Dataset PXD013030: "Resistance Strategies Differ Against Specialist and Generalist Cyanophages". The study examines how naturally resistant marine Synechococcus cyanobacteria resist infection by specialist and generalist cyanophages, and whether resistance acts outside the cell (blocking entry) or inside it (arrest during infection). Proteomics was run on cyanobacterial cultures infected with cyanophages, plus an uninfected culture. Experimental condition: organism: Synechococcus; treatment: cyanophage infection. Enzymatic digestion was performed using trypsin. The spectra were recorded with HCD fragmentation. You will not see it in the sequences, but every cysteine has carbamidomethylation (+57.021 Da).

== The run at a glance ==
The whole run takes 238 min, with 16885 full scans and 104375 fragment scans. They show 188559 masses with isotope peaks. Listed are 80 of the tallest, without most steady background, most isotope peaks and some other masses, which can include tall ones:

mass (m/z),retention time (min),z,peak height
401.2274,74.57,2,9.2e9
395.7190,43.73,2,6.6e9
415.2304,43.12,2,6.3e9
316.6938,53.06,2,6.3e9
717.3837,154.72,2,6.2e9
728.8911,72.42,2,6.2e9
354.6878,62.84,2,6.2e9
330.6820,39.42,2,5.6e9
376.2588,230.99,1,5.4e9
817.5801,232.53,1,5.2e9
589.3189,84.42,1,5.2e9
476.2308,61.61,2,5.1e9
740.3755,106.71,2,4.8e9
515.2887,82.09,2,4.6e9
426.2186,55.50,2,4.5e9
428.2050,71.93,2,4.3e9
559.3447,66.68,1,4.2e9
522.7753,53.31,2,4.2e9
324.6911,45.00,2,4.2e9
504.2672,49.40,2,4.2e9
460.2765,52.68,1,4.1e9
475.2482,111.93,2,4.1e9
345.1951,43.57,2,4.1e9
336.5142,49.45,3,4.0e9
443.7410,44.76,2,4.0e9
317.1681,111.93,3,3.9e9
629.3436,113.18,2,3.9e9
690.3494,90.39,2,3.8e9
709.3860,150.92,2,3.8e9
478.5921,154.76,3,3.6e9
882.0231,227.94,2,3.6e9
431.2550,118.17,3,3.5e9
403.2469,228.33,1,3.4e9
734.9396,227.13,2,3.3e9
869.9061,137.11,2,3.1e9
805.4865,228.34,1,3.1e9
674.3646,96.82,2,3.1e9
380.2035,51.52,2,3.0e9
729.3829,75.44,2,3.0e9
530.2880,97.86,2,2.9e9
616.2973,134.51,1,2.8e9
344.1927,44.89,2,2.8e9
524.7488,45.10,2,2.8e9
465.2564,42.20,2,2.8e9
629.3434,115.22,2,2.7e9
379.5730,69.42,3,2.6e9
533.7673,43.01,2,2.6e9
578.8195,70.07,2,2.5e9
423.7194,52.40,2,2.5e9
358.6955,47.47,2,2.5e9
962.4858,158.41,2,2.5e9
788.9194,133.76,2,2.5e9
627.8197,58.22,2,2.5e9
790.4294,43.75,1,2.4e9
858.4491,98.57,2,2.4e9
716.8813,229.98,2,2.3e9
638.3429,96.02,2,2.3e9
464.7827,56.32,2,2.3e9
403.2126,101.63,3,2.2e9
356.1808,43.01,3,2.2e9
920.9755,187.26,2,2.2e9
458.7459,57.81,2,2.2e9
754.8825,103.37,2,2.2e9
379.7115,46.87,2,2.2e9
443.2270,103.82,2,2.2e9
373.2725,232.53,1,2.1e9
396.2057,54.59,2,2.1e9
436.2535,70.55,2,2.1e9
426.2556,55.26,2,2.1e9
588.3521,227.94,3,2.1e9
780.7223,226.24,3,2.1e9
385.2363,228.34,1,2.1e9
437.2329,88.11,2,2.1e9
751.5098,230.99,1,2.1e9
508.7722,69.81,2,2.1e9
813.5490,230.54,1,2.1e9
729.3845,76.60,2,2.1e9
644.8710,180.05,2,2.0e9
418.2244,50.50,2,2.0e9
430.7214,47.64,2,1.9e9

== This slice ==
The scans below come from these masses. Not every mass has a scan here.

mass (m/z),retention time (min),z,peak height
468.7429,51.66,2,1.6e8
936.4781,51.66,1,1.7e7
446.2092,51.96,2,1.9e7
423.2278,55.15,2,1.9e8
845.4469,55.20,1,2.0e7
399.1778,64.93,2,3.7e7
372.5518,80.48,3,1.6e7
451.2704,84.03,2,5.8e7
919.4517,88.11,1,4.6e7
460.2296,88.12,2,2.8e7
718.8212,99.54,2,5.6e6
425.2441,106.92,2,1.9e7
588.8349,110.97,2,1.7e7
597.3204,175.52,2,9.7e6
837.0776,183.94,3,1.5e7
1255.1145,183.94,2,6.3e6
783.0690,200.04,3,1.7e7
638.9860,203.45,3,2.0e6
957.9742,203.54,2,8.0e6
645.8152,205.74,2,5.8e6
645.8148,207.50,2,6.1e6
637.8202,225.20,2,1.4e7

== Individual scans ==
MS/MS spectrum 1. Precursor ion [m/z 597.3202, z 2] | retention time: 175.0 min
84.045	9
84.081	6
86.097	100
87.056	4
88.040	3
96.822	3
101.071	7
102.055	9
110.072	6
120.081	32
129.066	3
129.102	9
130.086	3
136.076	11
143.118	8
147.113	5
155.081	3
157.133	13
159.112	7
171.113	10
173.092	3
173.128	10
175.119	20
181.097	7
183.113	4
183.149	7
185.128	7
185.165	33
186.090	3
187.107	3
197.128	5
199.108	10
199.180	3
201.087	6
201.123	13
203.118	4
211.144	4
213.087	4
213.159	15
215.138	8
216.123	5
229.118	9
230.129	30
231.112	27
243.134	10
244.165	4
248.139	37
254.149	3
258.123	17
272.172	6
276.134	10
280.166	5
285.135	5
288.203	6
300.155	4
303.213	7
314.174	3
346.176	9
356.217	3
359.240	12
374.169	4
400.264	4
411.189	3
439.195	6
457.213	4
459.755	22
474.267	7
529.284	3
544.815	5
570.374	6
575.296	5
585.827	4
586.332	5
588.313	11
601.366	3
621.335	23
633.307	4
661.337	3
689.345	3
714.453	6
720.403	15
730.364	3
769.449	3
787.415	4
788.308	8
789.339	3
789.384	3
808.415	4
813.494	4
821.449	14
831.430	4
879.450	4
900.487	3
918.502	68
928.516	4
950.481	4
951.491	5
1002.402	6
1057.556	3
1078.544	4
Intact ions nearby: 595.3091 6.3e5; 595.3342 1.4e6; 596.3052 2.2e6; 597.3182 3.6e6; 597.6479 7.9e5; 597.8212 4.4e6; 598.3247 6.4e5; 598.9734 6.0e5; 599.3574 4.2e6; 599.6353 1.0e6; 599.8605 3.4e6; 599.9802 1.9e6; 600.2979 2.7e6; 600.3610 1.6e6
Annotation: 84.045 -> immonium Q-NH3, 86.097 -> immonium L/I, 88.040 -> immonium D, 101.071 -> a1, 120.081 -> immonium F, 157.133 -> internal AI-CO, 171.113 -> internal PT-CO, 173.128 -> internal TV-CO, 175.119 -> y1, 181.097 -> internal PT-H2O, 183.113 -> internal TV-H2O, 185.128 -> internal AI, 199.108 -> internal PT, 201.123 -> internal TV, 248.139 -> a2, 258.123 -> b2-H2O, 276.134 -> b2, 288.203 -> y2, 300.155 -> internal DAI, 346.176 -> internal FPT, 359.240 -> y3, 459.755 -> y8++, 474.267 -> y4, 588.313 -> precursor-H2O++, 621.335 -> y5, 720.403 -> y6, 821.449 -> y7, 900.487 -> y8-H2O, 918.502 -> y8
Peptide: QFPTVFDAIR, 99%

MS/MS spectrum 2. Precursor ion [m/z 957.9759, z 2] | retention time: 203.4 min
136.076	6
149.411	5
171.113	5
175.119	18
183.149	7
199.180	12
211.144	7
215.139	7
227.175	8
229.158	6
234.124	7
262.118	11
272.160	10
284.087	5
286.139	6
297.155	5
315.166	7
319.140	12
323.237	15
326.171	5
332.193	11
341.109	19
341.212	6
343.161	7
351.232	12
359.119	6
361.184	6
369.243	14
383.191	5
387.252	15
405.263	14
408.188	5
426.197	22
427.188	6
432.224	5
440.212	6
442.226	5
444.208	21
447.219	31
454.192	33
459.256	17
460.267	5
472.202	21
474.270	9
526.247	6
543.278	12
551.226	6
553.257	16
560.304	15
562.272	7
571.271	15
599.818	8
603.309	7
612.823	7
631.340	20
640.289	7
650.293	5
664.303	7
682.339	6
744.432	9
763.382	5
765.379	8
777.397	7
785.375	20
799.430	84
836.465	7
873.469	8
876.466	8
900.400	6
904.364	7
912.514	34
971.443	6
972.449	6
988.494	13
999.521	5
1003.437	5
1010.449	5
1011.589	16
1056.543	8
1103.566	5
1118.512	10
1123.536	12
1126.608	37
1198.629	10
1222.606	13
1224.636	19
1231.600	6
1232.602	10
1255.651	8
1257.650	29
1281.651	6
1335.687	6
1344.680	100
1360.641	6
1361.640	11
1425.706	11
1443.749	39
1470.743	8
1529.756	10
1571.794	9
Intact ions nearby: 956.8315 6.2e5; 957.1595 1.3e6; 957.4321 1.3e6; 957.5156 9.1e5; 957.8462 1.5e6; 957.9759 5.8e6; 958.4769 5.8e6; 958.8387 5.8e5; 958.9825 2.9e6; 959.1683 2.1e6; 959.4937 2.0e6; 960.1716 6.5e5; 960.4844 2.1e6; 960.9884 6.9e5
Annotation: 171.113 -> internal GL, 175.119 -> y1, 183.149 -> internal LP-CO, 211.144 -> internal LP, 284.087 -> b3-H2O, 286.139 -> internal DGL, 326.171 -> internal PVE, 341.109 -> b4-H2O, 343.161 -> internal GDGL, 359.119 -> b4, 361.184 -> y3, 444.208 -> a5, 454.192 -> b5-H2O, 472.202 -> b5, 474.270 -> y4, 543.278 -> a6, 553.257 -> b6-H2O, 571.271 -> b6, 603.309 -> y5, 640.289 -> b7-H2O, 799.430 -> y7, 904.364 -> b9, 912.514 -> y8, 1003.437 -> b10, 1011.589 -> y9, 1126.608 -> y10, 1257.650 -> y11, 1344.680 -> y12, 1443.749 -> y13
Peptide: EGDGLVSMDVLPVELADR, 99%

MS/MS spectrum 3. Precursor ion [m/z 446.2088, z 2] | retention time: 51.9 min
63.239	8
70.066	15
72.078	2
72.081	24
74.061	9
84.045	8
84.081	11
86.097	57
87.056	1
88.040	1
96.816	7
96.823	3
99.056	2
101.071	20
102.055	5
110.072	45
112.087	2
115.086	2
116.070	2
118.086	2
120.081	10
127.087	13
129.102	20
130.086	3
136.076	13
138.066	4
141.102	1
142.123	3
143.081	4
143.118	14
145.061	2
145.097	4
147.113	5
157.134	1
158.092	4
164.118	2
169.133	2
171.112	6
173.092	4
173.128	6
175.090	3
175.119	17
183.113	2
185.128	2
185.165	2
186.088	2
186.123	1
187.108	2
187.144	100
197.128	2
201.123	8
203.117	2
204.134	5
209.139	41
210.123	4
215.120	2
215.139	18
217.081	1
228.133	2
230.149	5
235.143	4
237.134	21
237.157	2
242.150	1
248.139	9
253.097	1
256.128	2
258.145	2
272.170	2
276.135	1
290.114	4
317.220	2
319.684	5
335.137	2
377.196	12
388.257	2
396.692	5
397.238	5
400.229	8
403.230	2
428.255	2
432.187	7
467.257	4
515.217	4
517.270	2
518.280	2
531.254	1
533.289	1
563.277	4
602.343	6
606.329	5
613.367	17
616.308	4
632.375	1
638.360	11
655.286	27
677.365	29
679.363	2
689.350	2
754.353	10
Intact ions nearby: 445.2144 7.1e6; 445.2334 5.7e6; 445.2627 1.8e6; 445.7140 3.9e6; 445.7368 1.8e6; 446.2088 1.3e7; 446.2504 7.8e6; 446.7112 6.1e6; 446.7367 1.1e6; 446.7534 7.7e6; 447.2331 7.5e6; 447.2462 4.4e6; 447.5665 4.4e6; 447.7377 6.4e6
Annotation: 72.081 -> immonium V, 88.040 -> immonium D, 110.072 -> immonium H, 112.087 -> immonium R-NH3, 136.076 -> immonium Y, 158.092 -> y1-NH3, 175.119 -> y1, 209.139 -> a2, 237.134 -> b2, 377.196 -> y3, 655.286 -> y5, 754.353 -> y6
Peptide: HVYDMAR, 95%
Further peaks fit a co-eluting peptide: TIAAM(+15.99)AAVK/2 at m/z 446.25, with 147.113 -> y1, 215.139 -> b2, 317.220 -> y3, 388.257 -> y4, 606.329 -> y6, 677.365 -> y7

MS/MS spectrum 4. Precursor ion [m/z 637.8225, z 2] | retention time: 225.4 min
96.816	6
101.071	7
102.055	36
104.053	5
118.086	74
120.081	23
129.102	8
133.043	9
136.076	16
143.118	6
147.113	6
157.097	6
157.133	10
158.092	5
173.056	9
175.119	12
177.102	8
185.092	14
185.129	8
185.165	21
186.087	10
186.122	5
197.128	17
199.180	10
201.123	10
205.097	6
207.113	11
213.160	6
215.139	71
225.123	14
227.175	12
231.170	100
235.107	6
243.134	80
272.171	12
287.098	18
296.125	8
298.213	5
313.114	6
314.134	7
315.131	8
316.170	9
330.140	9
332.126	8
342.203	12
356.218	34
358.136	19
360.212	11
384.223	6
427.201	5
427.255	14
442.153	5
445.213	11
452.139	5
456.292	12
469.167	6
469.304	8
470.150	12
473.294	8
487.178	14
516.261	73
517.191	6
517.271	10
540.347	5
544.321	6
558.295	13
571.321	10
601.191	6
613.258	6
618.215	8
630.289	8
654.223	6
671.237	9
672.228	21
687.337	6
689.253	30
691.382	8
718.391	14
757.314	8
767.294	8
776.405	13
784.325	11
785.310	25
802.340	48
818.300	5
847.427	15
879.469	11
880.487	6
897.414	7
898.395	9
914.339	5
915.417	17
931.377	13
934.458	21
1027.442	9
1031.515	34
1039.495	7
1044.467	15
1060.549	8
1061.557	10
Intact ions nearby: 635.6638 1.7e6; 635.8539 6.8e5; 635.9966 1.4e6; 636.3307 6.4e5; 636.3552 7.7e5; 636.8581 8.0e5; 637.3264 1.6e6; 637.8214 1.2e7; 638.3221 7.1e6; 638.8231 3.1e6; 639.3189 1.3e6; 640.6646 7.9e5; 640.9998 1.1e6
Annotation: 102.055 -> immonium E, 104.053 -> immonium M, 118.086 -> y1, 173.056 -> b2, 213.160 -> y2-H2O, 231.170 -> y2, 287.098 -> b3, 298.213 -> internal AII, 315.131 -> internal NAE, 316.170 -> internal MAI, 330.140 -> a4, 332.126 -> internal AEM, 342.203 -> y3-H2O, 356.218 -> internal IIE, 358.136 -> b4, 360.212 -> y3, 427.255 -> internal AIIE, 445.213 -> internal EMAI, 469.167 -> b5-H2O, 469.304 -> internal IIEL, 470.150 -> b5-NH3, 473.294 -> y4, 487.178 -> b5, 601.191 -> b6-NH3, 618.215 -> b6, 672.228 -> b7-NH3, 689.253 -> b7, 784.325 -> b8-H2O, 785.310 -> b8-NH3, 802.340 -> b8, 897.414 -> b9-H2O, 898.395 -> b9-NH3, 915.417 -> b9, 1027.442 -> b10-NH3, 1044.467 -> b10
Peptide: GDNAEMAIIELV, 90%

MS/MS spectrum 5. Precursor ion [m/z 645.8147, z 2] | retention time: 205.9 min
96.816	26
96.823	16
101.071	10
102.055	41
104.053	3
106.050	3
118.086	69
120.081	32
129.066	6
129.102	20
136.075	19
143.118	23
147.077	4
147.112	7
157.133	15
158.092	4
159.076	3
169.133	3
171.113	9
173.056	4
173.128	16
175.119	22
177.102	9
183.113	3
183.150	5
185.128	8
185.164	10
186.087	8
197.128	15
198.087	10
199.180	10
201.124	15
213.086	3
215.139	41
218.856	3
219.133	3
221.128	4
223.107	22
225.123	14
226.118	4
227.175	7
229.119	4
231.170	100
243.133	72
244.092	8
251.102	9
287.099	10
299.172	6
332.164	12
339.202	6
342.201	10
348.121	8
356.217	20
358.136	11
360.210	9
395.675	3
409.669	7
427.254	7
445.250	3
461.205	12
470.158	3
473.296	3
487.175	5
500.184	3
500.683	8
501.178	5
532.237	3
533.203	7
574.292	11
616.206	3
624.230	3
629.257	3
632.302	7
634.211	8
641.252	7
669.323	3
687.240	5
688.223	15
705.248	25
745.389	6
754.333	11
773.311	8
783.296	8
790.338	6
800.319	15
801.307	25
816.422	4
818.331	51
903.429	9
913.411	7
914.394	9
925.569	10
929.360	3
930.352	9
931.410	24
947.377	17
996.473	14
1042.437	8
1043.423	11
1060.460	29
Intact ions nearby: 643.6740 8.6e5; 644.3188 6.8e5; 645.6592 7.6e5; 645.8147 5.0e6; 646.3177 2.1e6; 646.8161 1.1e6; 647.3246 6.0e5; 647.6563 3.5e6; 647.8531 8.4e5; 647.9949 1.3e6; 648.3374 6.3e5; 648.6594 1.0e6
Against scan 4, this peptide measures about 15.98 Da heavier. Shared peaks include that scan's b2, b3, b4, b5, y1, y2, y3 and y4. Shifted by that mass: scan 4's b6 to 634.211, b7 to 705.248, b8 to 818.331, b9 to 931.410, b10 to 1060.460.
Annotation: 102.055 -> immonium E, 104.053 -> immonium M, 118.086 -> y1, 173.056 -> b2, 231.170 -> y2, 287.099 -> b3, 332.164 -> internal M(+15.99)AI, 342.201 -> y3-H2O, 348.121 -> internal AEM(+15.99), 356.217 -> internal IIE, 358.136 -> b4, 360.210 -> y3, 427.254 -> internal AIIE, 445.250 -> internal M(+15.99)AII, 461.205 -> internal EM(+15.99)AI, 470.158 -> b5-NH3, 473.296 -> y4, 487.175 -> b5, 616.206 -> b6-H2O, 634.211 -> b6, 641.252 -> b7-CH4SO, 687.240 -> b7-H2O, 688.223 -> b7-NH3, 705.248 -> b7, 754.333 -> b8-CH4SO, 790.338 -> a8, 800.319 -> b8-H2O, 801.307 -> b8-NH3, 818.331 -> b8, 903.429 -> a9, 913.411 -> b9-H2O, 914.394 -> b9-NH3, 931.410 -> b9, 1042.437 -> b10-H2O, 1043.423 -> b10-NH3, 1060.460 -> b10
Peptide: GDNAEM(+15.99)AIIELV, 99%

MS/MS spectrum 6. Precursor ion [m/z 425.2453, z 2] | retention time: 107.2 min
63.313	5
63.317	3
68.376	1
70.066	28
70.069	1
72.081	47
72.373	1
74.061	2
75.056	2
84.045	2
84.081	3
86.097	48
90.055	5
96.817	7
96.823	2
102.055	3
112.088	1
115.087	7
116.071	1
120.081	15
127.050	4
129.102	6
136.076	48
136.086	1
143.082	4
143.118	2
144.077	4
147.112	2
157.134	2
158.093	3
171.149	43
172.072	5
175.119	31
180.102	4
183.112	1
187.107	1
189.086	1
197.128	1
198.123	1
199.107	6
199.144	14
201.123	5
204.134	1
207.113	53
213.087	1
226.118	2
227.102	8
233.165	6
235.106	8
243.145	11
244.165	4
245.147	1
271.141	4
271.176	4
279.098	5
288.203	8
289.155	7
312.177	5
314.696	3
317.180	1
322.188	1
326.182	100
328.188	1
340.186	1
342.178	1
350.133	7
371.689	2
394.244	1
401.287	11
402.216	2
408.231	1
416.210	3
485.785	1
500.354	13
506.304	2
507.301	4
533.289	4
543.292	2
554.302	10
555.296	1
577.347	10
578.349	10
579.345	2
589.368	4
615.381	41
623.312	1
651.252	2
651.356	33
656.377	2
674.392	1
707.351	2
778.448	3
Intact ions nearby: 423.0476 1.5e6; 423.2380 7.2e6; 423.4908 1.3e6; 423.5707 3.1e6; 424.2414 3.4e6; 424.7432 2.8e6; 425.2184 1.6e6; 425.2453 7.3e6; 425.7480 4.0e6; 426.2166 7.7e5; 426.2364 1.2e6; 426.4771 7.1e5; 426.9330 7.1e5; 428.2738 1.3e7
Annotation: 72.081 -> immonium V, 86.097 -> immonium L/I, 112.088 -> immonium R-NH3, 136.076 -> immonium Y, 158.093 -> y1-NH3, 175.119 -> y1, 207.113 -> a2, 235.106 -> b2, 271.176 -> y2-NH3, 279.098 -> internal YD, 288.203 -> y2, 328.188 -> internal DVL, 350.133 -> b3, 401.287 -> y3, 500.354 -> y4, 615.381 -> y5, 778.448 -> y6
Peptide: AYDVLLR, 99%

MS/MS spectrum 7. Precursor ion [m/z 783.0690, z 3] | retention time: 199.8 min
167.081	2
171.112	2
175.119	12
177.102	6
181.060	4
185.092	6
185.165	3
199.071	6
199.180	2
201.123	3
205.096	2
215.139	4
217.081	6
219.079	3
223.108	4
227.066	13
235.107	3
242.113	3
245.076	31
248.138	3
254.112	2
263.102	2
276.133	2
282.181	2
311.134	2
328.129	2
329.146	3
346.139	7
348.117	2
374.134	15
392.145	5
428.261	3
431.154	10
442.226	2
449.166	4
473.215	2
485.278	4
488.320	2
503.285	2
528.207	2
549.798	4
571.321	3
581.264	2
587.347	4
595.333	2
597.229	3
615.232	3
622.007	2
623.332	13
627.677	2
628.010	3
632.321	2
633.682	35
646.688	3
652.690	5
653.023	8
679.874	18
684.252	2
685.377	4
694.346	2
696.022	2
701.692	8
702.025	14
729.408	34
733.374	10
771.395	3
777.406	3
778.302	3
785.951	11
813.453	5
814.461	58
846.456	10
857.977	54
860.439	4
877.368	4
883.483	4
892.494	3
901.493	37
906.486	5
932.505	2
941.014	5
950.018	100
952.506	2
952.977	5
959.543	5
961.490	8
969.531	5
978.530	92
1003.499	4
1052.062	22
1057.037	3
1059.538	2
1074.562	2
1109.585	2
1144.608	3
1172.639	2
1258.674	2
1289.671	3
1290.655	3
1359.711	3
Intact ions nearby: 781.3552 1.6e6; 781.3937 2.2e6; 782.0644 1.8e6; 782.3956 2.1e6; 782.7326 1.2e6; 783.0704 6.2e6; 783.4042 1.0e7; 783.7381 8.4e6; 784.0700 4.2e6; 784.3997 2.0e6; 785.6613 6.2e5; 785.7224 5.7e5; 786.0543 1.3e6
Annotation: 167.081 -> internal PS-H2O, 171.112 -> internal GI, 175.119 -> y1, 177.102 -> internal FG-CO, 185.092 -> internal PS, 205.096 -> internal FG, 217.081 -> a2, 227.066 -> b2-H2O, 235.107 -> internal DF-CO, 242.113 -> internal GPS, 245.076 -> b2, 263.102 -> internal DF, 329.146 -> internal GPSS, 374.134 -> b3-H2O, 392.145 -> b3, 431.154 -> b4-H2O, 442.226 -> internal PSSGI, 449.166 -> b4, 485.278 -> y8++, 528.207 -> b5-H2O, 549.798 -> y9++, 587.347 -> y5, 623.332 -> y10++, 652.690 -> y18+++, 653.023 -> y18+++ isotope, 679.874 -> y11++, 729.408 -> y12++, 785.951 -> y13++, 813.453 -> y7, 814.461 -> y14++, 857.977 -> y15++, 892.494 -> y16-H2O++, 901.493 -> y16++, 941.014 -> y17-H2O++, 950.018 -> y17++, 978.530 -> y18++, 1052.062 -> y19++, 1109.585 -> y20++
Peptide: EDFGPSSGIVLFERPEALVER, 99%

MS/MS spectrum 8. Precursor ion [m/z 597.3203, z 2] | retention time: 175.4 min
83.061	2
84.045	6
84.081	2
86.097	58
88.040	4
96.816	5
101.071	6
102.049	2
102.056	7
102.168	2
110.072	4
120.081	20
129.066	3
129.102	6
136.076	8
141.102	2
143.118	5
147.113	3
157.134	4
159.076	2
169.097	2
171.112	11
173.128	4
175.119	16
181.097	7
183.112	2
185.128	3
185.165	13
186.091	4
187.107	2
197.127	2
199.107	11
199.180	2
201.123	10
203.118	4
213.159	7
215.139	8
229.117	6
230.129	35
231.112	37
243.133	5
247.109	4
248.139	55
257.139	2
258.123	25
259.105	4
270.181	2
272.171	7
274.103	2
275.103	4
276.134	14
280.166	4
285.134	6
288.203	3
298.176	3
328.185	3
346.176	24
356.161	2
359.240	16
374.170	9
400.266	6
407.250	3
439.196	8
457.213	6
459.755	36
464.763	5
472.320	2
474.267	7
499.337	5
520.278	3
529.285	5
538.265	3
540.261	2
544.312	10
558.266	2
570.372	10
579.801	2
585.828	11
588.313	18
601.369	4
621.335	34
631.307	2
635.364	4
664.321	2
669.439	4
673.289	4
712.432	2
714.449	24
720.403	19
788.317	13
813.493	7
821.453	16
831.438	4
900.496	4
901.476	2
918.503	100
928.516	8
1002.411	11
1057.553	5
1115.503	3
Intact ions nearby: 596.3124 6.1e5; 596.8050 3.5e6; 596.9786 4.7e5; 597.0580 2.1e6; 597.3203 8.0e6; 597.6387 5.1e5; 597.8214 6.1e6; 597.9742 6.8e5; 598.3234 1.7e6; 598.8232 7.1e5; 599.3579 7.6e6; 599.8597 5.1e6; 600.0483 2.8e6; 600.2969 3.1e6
The same precursor as scan 1 and at about the same time. The peaks in common include scan 1's y2, y3, y4, y5, y6, y7, y8 and y8++.
Annotation: 84.045 -> immonium Q-NH3, 86.097 -> immonium L/I, 88.040 -> immonium D, 101.071 -> a1, 120.081 -> immonium F, 157.134 -> internal AI-CO, 171.112 -> internal PT-CO, 173.128 -> internal TV-CO, 175.119 -> y1, 181.097 -> internal PT-H2O, 183.112 -> internal TV-H2O, 185.128 -> internal AI, 199.107 -> internal PT, 201.123 -> internal TV, 248.139 -> a2, 258.123 -> b2-H2O, 259.105 -> b2-NH3, 276.134 -> b2, 280.166 -> internal PTV-H2O, 288.203 -> y2, 298.176 -> internal PTV, 346.176 -> internal FPT, 356.161 -> b3-NH3, 359.240 -> y3, 459.755 -> y8++, 474.267 -> y4, 588.313 -> precursor-H2O++, 621.335 -> y5, 631.307 -> internal PTVFDA, 720.403 -> y6, 821.453 -> y7, 900.496 -> y8-H2O, 901.476 -> y8-NH3, 918.503 -> y8
Peptide: QFPTVFDAIR, 99%

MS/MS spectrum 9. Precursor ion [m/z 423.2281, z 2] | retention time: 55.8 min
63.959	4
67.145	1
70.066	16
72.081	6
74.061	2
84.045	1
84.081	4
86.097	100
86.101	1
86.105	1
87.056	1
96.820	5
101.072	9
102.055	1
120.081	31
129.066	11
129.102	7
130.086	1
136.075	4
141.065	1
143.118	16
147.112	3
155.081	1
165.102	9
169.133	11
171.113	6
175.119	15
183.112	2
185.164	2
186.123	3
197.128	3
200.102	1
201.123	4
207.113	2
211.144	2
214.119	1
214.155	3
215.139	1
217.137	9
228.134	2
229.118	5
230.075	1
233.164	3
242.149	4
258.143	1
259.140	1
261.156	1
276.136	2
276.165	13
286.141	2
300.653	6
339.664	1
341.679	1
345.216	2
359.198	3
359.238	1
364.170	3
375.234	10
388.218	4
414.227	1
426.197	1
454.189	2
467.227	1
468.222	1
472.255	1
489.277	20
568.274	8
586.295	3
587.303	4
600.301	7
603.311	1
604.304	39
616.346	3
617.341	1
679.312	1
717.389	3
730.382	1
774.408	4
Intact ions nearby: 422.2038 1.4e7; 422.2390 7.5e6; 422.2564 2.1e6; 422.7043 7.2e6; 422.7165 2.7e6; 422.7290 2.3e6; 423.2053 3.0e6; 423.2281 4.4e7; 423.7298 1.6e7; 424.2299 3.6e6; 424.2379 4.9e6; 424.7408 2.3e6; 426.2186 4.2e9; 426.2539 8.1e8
Annotation: 72.081 -> immonium V, 84.045 -> immonium Q-NH3, 86.097 -> immonium L/I, 101.072 -> a1, 175.119 -> y1, 201.123 -> internal ID-CO, 214.155 -> a2, 228.134 -> internal QV, 229.118 -> internal ID, 242.149 -> b2, 359.198 -> y6++, 467.227 -> b4-H2O, 472.255 -> y4-NH3, 489.277 -> y4, 586.295 -> y5-H2O, 604.304 -> y5, 717.389 -> y6
Peptide: QIDQVSR, 85%

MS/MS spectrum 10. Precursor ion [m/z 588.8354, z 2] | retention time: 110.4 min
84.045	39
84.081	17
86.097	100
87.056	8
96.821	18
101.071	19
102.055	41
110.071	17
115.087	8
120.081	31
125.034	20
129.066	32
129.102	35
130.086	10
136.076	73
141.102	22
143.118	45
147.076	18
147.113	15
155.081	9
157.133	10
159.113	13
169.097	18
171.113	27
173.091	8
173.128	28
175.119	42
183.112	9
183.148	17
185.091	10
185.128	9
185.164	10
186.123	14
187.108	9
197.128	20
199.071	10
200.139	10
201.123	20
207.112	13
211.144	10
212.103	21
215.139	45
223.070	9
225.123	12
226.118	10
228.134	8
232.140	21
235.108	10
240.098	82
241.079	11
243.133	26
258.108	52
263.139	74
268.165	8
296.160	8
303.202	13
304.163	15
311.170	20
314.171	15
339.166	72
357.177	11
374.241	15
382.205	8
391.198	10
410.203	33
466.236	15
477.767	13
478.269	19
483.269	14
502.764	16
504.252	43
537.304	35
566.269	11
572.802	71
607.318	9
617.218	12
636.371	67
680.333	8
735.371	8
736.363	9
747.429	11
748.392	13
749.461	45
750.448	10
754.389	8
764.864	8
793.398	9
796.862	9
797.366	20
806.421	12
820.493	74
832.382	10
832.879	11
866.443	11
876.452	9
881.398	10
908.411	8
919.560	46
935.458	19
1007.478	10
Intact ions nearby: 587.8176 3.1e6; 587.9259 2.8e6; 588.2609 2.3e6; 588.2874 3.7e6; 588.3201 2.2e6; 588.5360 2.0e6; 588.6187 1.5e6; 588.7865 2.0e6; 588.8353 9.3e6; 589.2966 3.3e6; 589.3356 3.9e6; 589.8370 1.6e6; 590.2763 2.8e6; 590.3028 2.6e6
Annotation: 84.045 -> immonium E-H2O, 84.081 -> immonium K-NH3, 86.097 -> immonium L/I, 101.071 -> immonium Q, 102.055 -> a1, 129.102 -> y1-H2O, 130.086 -> y1-NH3, 136.076 -> immonium Y, 147.113 -> y1, 228.134 -> internal AGV, 240.098 -> b2-H2O, 241.079 -> b2-NH3, 258.108 -> b2, 303.202 -> y3, 339.166 -> b3-H2O, 357.177 -> b3, 374.241 -> y4, 391.198 -> internal VYAG, 410.203 -> b4-H2O, 537.304 -> y5, 636.371 -> y6, 749.461 -> y7, 820.493 -> y8, 919.560 -> y9
Peptide: EQVAIVYAGVK, 99%

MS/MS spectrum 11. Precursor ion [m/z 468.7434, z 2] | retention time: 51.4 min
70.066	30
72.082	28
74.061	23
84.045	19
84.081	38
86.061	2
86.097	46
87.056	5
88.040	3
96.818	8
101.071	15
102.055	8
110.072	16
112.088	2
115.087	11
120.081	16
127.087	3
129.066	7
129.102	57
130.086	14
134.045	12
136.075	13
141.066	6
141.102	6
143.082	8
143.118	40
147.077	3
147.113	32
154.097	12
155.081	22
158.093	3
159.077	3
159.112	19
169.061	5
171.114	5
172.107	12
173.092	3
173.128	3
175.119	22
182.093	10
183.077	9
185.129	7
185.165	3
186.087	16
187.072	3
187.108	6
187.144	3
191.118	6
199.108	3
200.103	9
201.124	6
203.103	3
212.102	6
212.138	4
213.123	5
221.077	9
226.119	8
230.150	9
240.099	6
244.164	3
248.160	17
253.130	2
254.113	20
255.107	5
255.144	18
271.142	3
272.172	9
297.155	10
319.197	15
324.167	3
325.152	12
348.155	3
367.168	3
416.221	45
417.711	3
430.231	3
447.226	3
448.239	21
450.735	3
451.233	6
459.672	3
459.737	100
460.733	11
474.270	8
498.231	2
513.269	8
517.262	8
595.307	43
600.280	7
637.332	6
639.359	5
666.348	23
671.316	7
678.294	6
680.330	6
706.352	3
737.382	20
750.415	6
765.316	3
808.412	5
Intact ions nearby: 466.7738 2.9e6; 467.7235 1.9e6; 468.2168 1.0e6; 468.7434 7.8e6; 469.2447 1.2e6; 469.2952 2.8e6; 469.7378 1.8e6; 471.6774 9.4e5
Annotation: 74.061 -> immonium T, 84.045 -> immonium E-H2O, 84.081 -> immonium K-NH3, 101.071 -> a1, 102.055 -> immonium E, 120.081 -> immonium F, 129.102 -> y1-H2O, 130.086 -> y1-NH3, 147.113 -> y1, 172.107 -> a2, 182.093 -> b2-H2O, 183.077 -> b2-NH3, 200.103 -> b2, 230.150 -> y2-H2O, 248.160 -> y2, 253.130 -> b3-H2O, 254.113 -> b3-NH3, 271.142 -> b3, 319.197 -> y3, 324.167 -> b4-H2O, 325.152 -> b4-NH3, 348.155 -> internal AFE, 430.231 -> y4-H2O, 448.239 -> y4, 459.737 -> precursor-H2O++, 595.307 -> y5, 600.280 -> b6-H2O, 666.348 -> y6, 671.316 -> b7-H2O, 737.382 -> y7, 808.412 -> y8
Peptide: QAAAFEATK, 99%

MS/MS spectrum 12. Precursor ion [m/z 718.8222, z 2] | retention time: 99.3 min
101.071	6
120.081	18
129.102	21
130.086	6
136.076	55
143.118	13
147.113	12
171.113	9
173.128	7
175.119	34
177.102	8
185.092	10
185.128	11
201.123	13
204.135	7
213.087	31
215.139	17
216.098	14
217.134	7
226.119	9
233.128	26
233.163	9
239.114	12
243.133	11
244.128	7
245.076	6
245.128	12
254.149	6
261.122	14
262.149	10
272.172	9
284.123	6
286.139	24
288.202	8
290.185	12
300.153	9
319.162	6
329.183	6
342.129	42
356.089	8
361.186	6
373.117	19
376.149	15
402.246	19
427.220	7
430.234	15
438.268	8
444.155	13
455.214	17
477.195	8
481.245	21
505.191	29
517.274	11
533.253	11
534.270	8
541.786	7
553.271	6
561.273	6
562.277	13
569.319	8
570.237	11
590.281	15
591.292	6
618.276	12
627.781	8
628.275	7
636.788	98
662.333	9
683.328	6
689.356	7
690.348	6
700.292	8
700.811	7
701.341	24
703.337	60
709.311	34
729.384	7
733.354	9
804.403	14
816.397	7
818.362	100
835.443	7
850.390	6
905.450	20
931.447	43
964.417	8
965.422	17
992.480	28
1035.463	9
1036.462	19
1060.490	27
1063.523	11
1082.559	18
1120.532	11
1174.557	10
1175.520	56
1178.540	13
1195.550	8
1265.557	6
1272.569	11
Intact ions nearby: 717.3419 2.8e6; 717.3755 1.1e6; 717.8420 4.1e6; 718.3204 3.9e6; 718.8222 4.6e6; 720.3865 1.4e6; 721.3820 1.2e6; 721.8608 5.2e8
Annotation: 101.071 -> immonium Q, 175.119 -> y1, 373.117 -> b3, 444.155 -> b4, 534.270 -> y4, 662.333 -> y5, 709.311 -> precursor-H2O++, 804.403 -> y7, 905.450 -> y8, 992.480 -> y9, 1063.523 -> y10, 1178.540 -> y11
Peptide: CPDASTAAQMVER selected as M+1, 90%

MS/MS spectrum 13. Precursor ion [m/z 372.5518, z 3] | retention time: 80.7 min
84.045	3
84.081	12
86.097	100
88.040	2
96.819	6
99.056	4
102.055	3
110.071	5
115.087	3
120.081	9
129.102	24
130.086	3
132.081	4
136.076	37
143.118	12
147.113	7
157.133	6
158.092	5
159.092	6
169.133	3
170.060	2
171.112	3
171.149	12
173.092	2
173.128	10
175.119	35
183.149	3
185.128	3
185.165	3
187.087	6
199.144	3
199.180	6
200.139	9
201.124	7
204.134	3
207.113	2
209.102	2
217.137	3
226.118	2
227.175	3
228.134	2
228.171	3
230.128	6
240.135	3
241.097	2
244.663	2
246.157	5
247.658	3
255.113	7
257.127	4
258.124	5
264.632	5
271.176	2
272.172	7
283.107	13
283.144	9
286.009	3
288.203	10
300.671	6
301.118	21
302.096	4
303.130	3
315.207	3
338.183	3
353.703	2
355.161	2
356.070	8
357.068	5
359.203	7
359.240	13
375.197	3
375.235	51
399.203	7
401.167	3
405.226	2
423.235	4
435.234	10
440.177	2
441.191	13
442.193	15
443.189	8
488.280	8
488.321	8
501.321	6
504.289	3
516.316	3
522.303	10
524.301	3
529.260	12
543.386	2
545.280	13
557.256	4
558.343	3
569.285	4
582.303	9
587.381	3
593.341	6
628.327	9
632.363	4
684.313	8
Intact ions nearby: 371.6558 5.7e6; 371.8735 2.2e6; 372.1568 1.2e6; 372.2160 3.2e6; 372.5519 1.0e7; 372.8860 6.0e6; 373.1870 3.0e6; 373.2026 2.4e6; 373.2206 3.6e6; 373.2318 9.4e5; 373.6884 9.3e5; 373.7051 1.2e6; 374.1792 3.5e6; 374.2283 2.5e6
Annotation: 86.097 -> immonium L/I, 110.071 -> immonium H, 136.076 -> immonium Y, 157.133 -> a2, 158.092 -> y1-NH3, 175.119 -> y1, 185.128 -> b2, 271.176 -> y2-NH3, 288.203 -> y2, 338.183 -> internal HTV, 359.240 -> y3, 405.226 -> b4-H2O, 423.235 -> b4, 504.289 -> b5-H2O, 522.303 -> b5, 593.341 -> b6
Peptide: LAHTVAYALR selected as M+1, 90%

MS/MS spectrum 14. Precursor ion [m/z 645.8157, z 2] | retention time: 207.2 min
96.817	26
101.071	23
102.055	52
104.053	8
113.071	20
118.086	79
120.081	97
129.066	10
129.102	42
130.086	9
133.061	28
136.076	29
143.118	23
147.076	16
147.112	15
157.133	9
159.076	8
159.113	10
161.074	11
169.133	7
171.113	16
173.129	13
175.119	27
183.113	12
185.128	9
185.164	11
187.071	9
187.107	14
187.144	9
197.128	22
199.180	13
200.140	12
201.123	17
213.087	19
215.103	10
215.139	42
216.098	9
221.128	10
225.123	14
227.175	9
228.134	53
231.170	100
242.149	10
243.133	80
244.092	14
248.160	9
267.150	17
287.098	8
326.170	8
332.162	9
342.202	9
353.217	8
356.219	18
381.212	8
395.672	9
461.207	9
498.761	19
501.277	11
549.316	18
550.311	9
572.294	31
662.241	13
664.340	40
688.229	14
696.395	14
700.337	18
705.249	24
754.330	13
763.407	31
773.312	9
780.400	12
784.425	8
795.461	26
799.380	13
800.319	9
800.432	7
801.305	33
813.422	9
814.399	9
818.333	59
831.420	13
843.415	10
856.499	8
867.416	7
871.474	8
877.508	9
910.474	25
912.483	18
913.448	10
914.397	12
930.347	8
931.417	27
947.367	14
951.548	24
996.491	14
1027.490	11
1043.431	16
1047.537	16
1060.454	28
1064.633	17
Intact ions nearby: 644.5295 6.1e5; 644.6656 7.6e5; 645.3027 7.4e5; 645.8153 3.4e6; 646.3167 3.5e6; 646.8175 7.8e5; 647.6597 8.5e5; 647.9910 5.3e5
The same precursor as scan 5. The peaks in common include scan 5's b3, b7, b8, b9, b10, y1 and y2.
Annotation: 102.055 -> immonium E, 104.053 -> immonium M, 118.086 -> y1, 231.170 -> y2, 287.098 -> b3, 332.162 -> internal M(+15.99)AI, 342.202 -> y3-H2O, 356.219 -> internal IIE, 461.207 -> internal EM(+15.99)AI, 688.229 -> b7-NH3, 705.249 -> b7, 754.330 -> b8-CH4SO, 800.319 -> b8-H2O, 801.305 -> b8-NH3, 818.333 -> b8, 867.416 -> b9-CH4SO, 914.397 -> b9-NH3, 931.417 -> b9, 1043.431 -> b10-NH3, 1060.454 -> b10
Peptide: GDNAEM(+15.99)AIIELV, 99%

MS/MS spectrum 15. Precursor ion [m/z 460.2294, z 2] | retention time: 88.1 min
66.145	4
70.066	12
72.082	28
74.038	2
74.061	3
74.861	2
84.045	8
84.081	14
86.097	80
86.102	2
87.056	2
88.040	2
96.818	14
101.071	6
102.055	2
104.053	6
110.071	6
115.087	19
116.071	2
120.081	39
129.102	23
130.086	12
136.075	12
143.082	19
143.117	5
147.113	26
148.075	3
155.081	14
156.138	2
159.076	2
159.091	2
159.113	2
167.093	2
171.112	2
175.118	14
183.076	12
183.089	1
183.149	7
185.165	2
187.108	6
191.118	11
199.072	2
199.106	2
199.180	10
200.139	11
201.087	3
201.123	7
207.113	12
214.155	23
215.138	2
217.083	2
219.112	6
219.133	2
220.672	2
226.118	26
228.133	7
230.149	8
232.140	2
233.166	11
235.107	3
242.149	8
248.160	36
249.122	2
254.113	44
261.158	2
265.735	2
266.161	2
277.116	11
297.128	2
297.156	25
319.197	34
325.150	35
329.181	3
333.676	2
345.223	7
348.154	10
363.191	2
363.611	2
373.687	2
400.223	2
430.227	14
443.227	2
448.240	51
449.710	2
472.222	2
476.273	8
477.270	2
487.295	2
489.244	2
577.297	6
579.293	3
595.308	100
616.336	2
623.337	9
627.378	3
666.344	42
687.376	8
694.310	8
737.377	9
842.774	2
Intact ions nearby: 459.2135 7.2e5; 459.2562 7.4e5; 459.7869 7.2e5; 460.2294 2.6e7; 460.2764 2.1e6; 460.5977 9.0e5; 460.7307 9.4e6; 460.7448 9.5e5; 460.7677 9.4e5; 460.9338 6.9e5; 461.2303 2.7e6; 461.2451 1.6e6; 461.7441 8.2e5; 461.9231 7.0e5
Against scan 11, the neutral mass is about 17.03 Da lighter. Shared peaks include that scan's y1, y2, y3, y4, y5, y6 and y7. Moved by the same mass: that scan's b2 to 183.076, b3 to 254.113.
Annotation: 74.061 -> immonium T, 84.045 -> a1, 84.081 -> immonium K-NH3, 101.071 -> immonium Q, 102.055 -> immonium E, 115.087 -> internal AA-CO, 120.081 -> immonium F, 129.102 -> y1-H2O, 130.086 -> y1-NH3, 143.082 -> internal AA, 147.113 -> y1, 155.081 -> a2, 183.076 -> b2, 191.118 -> internal AF-CO, 201.087 -> internal EA, 219.112 -> internal AF, 226.118 -> a3, 230.149 -> y2-H2O, 248.160 -> y2, 249.122 -> internal FE-CO, 254.113 -> b3, 277.116 -> internal FE, 297.156 -> a4, 319.197 -> y3, 325.150 -> b4, 333.676 -> y6++, 348.154 -> internal AFE, 430.227 -> y4-H2O, 448.240 -> y4, 472.222 -> b5, 577.297 -> y5-H2O, 595.308 -> y5, 666.344 -> y6, 737.377 -> y7
Peptide: (-17.03)-QAAAFEATK, 99%

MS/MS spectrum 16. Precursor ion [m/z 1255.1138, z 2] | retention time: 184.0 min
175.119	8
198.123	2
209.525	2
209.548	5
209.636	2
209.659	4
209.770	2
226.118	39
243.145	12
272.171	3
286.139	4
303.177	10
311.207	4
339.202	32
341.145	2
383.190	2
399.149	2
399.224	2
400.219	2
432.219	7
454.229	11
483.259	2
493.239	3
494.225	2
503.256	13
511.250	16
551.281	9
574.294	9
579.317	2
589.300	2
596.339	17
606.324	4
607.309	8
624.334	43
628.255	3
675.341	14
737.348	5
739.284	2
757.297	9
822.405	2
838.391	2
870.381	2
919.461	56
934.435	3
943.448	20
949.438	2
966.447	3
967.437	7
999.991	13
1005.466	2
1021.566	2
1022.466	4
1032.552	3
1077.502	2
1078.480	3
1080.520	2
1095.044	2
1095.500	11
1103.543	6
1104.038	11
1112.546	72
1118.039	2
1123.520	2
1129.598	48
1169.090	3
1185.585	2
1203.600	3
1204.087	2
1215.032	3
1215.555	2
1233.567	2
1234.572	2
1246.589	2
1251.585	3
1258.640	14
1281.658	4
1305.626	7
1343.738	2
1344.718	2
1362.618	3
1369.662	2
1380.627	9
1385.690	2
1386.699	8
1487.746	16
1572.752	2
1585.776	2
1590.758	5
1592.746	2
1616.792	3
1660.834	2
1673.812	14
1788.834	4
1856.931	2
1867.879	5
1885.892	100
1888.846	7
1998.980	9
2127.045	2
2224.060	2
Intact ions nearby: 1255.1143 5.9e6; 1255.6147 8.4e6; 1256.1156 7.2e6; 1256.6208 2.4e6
Annotation: 175.119 -> y1, 198.123 -> internal PQ-CO, 226.118 -> internal PQ, 286.139 -> b3, 303.177 -> y2, 339.202 -> internal LPQ, 383.190 -> b4, 399.149 -> internal PDGE, 432.219 -> y3, 454.229 -> internal QLPD, 483.259 -> a5, 493.239 -> b5-H2O, 494.225 -> b5-NH3, 503.256 -> y4, 511.250 -> b5, 551.281 -> internal PQLPD, 574.294 -> y5, 596.339 -> a6, 606.324 -> b6-H2O, 607.309 -> b6-NH3, 624.334 -> b6, 628.255 -> internal PDGETQ, 675.341 -> y6, 822.405 -> y7, 919.461 -> y8, 934.435 -> y17-H2O++, 943.448 -> y17++, 999.991 -> y18++, 1032.552 -> y9, 1103.543 -> y20-H2O++, 1104.038 -> y20-NH3++, 1112.546 -> y20++, 1123.520 -> b11, 1129.598 -> y10, 1169.090 -> y21++, 1233.567 -> b12-H2O, 1234.572 -> b12-H2O isotope, 1246.589 -> precursor-NH3++, 1251.585 -> b12, 1258.640 -> y11, 1362.618 -> b13-H2O, 1369.662 -> y12-NH3, 1380.627 -> b13, 1386.699 -> y12, 1487.746 -> y13, 1572.752 -> b15-H2O, 1590.758 -> b15, 1616.792 -> y14, 1673.812 -> y15, 1788.834 -> y16, 1867.879 -> y17-H2O, 1885.892 -> y17, 1998.980 -> y18, 2127.045 -> y19
Peptide: DGLPQLPDGETQEPLPFTAAEQR, 99%

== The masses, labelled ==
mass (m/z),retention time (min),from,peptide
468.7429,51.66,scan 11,QAAAFEATK
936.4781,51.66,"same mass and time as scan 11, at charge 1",QAAAFEATK
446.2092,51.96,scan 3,HVYDMAR
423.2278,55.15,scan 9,QIDQVSR
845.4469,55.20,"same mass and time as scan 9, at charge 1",QIDQVSR
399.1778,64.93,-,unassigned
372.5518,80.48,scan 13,LAHTVAYALR selected as M+1
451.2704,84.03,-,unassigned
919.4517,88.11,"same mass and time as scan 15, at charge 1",(-17.03)-QAAAFEATK
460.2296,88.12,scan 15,(-17.03)-QAAAFEATK
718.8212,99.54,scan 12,CPDASTAAQMVER selected as M+1
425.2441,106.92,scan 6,AYDVLLR
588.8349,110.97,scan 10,EQVAIVYAGVK
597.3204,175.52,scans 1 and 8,QFPTVFDAIR
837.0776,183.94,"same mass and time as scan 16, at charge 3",DGLPQLPDGETQEPLPFTAAEQR
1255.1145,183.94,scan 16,DGLPQLPDGETQEPLPFTAAEQR
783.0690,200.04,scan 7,EDFGPSSGIVLFERPEALVER
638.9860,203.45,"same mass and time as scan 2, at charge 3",EGDGLVSMDVLPVELADR
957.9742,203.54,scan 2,EGDGLVSMDVLPVELADR
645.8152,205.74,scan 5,GDNAEM(+15.99)AIIELV
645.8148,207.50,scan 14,GDNAEM(+15.99)AIIELV
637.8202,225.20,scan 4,GDNAEMAIIELV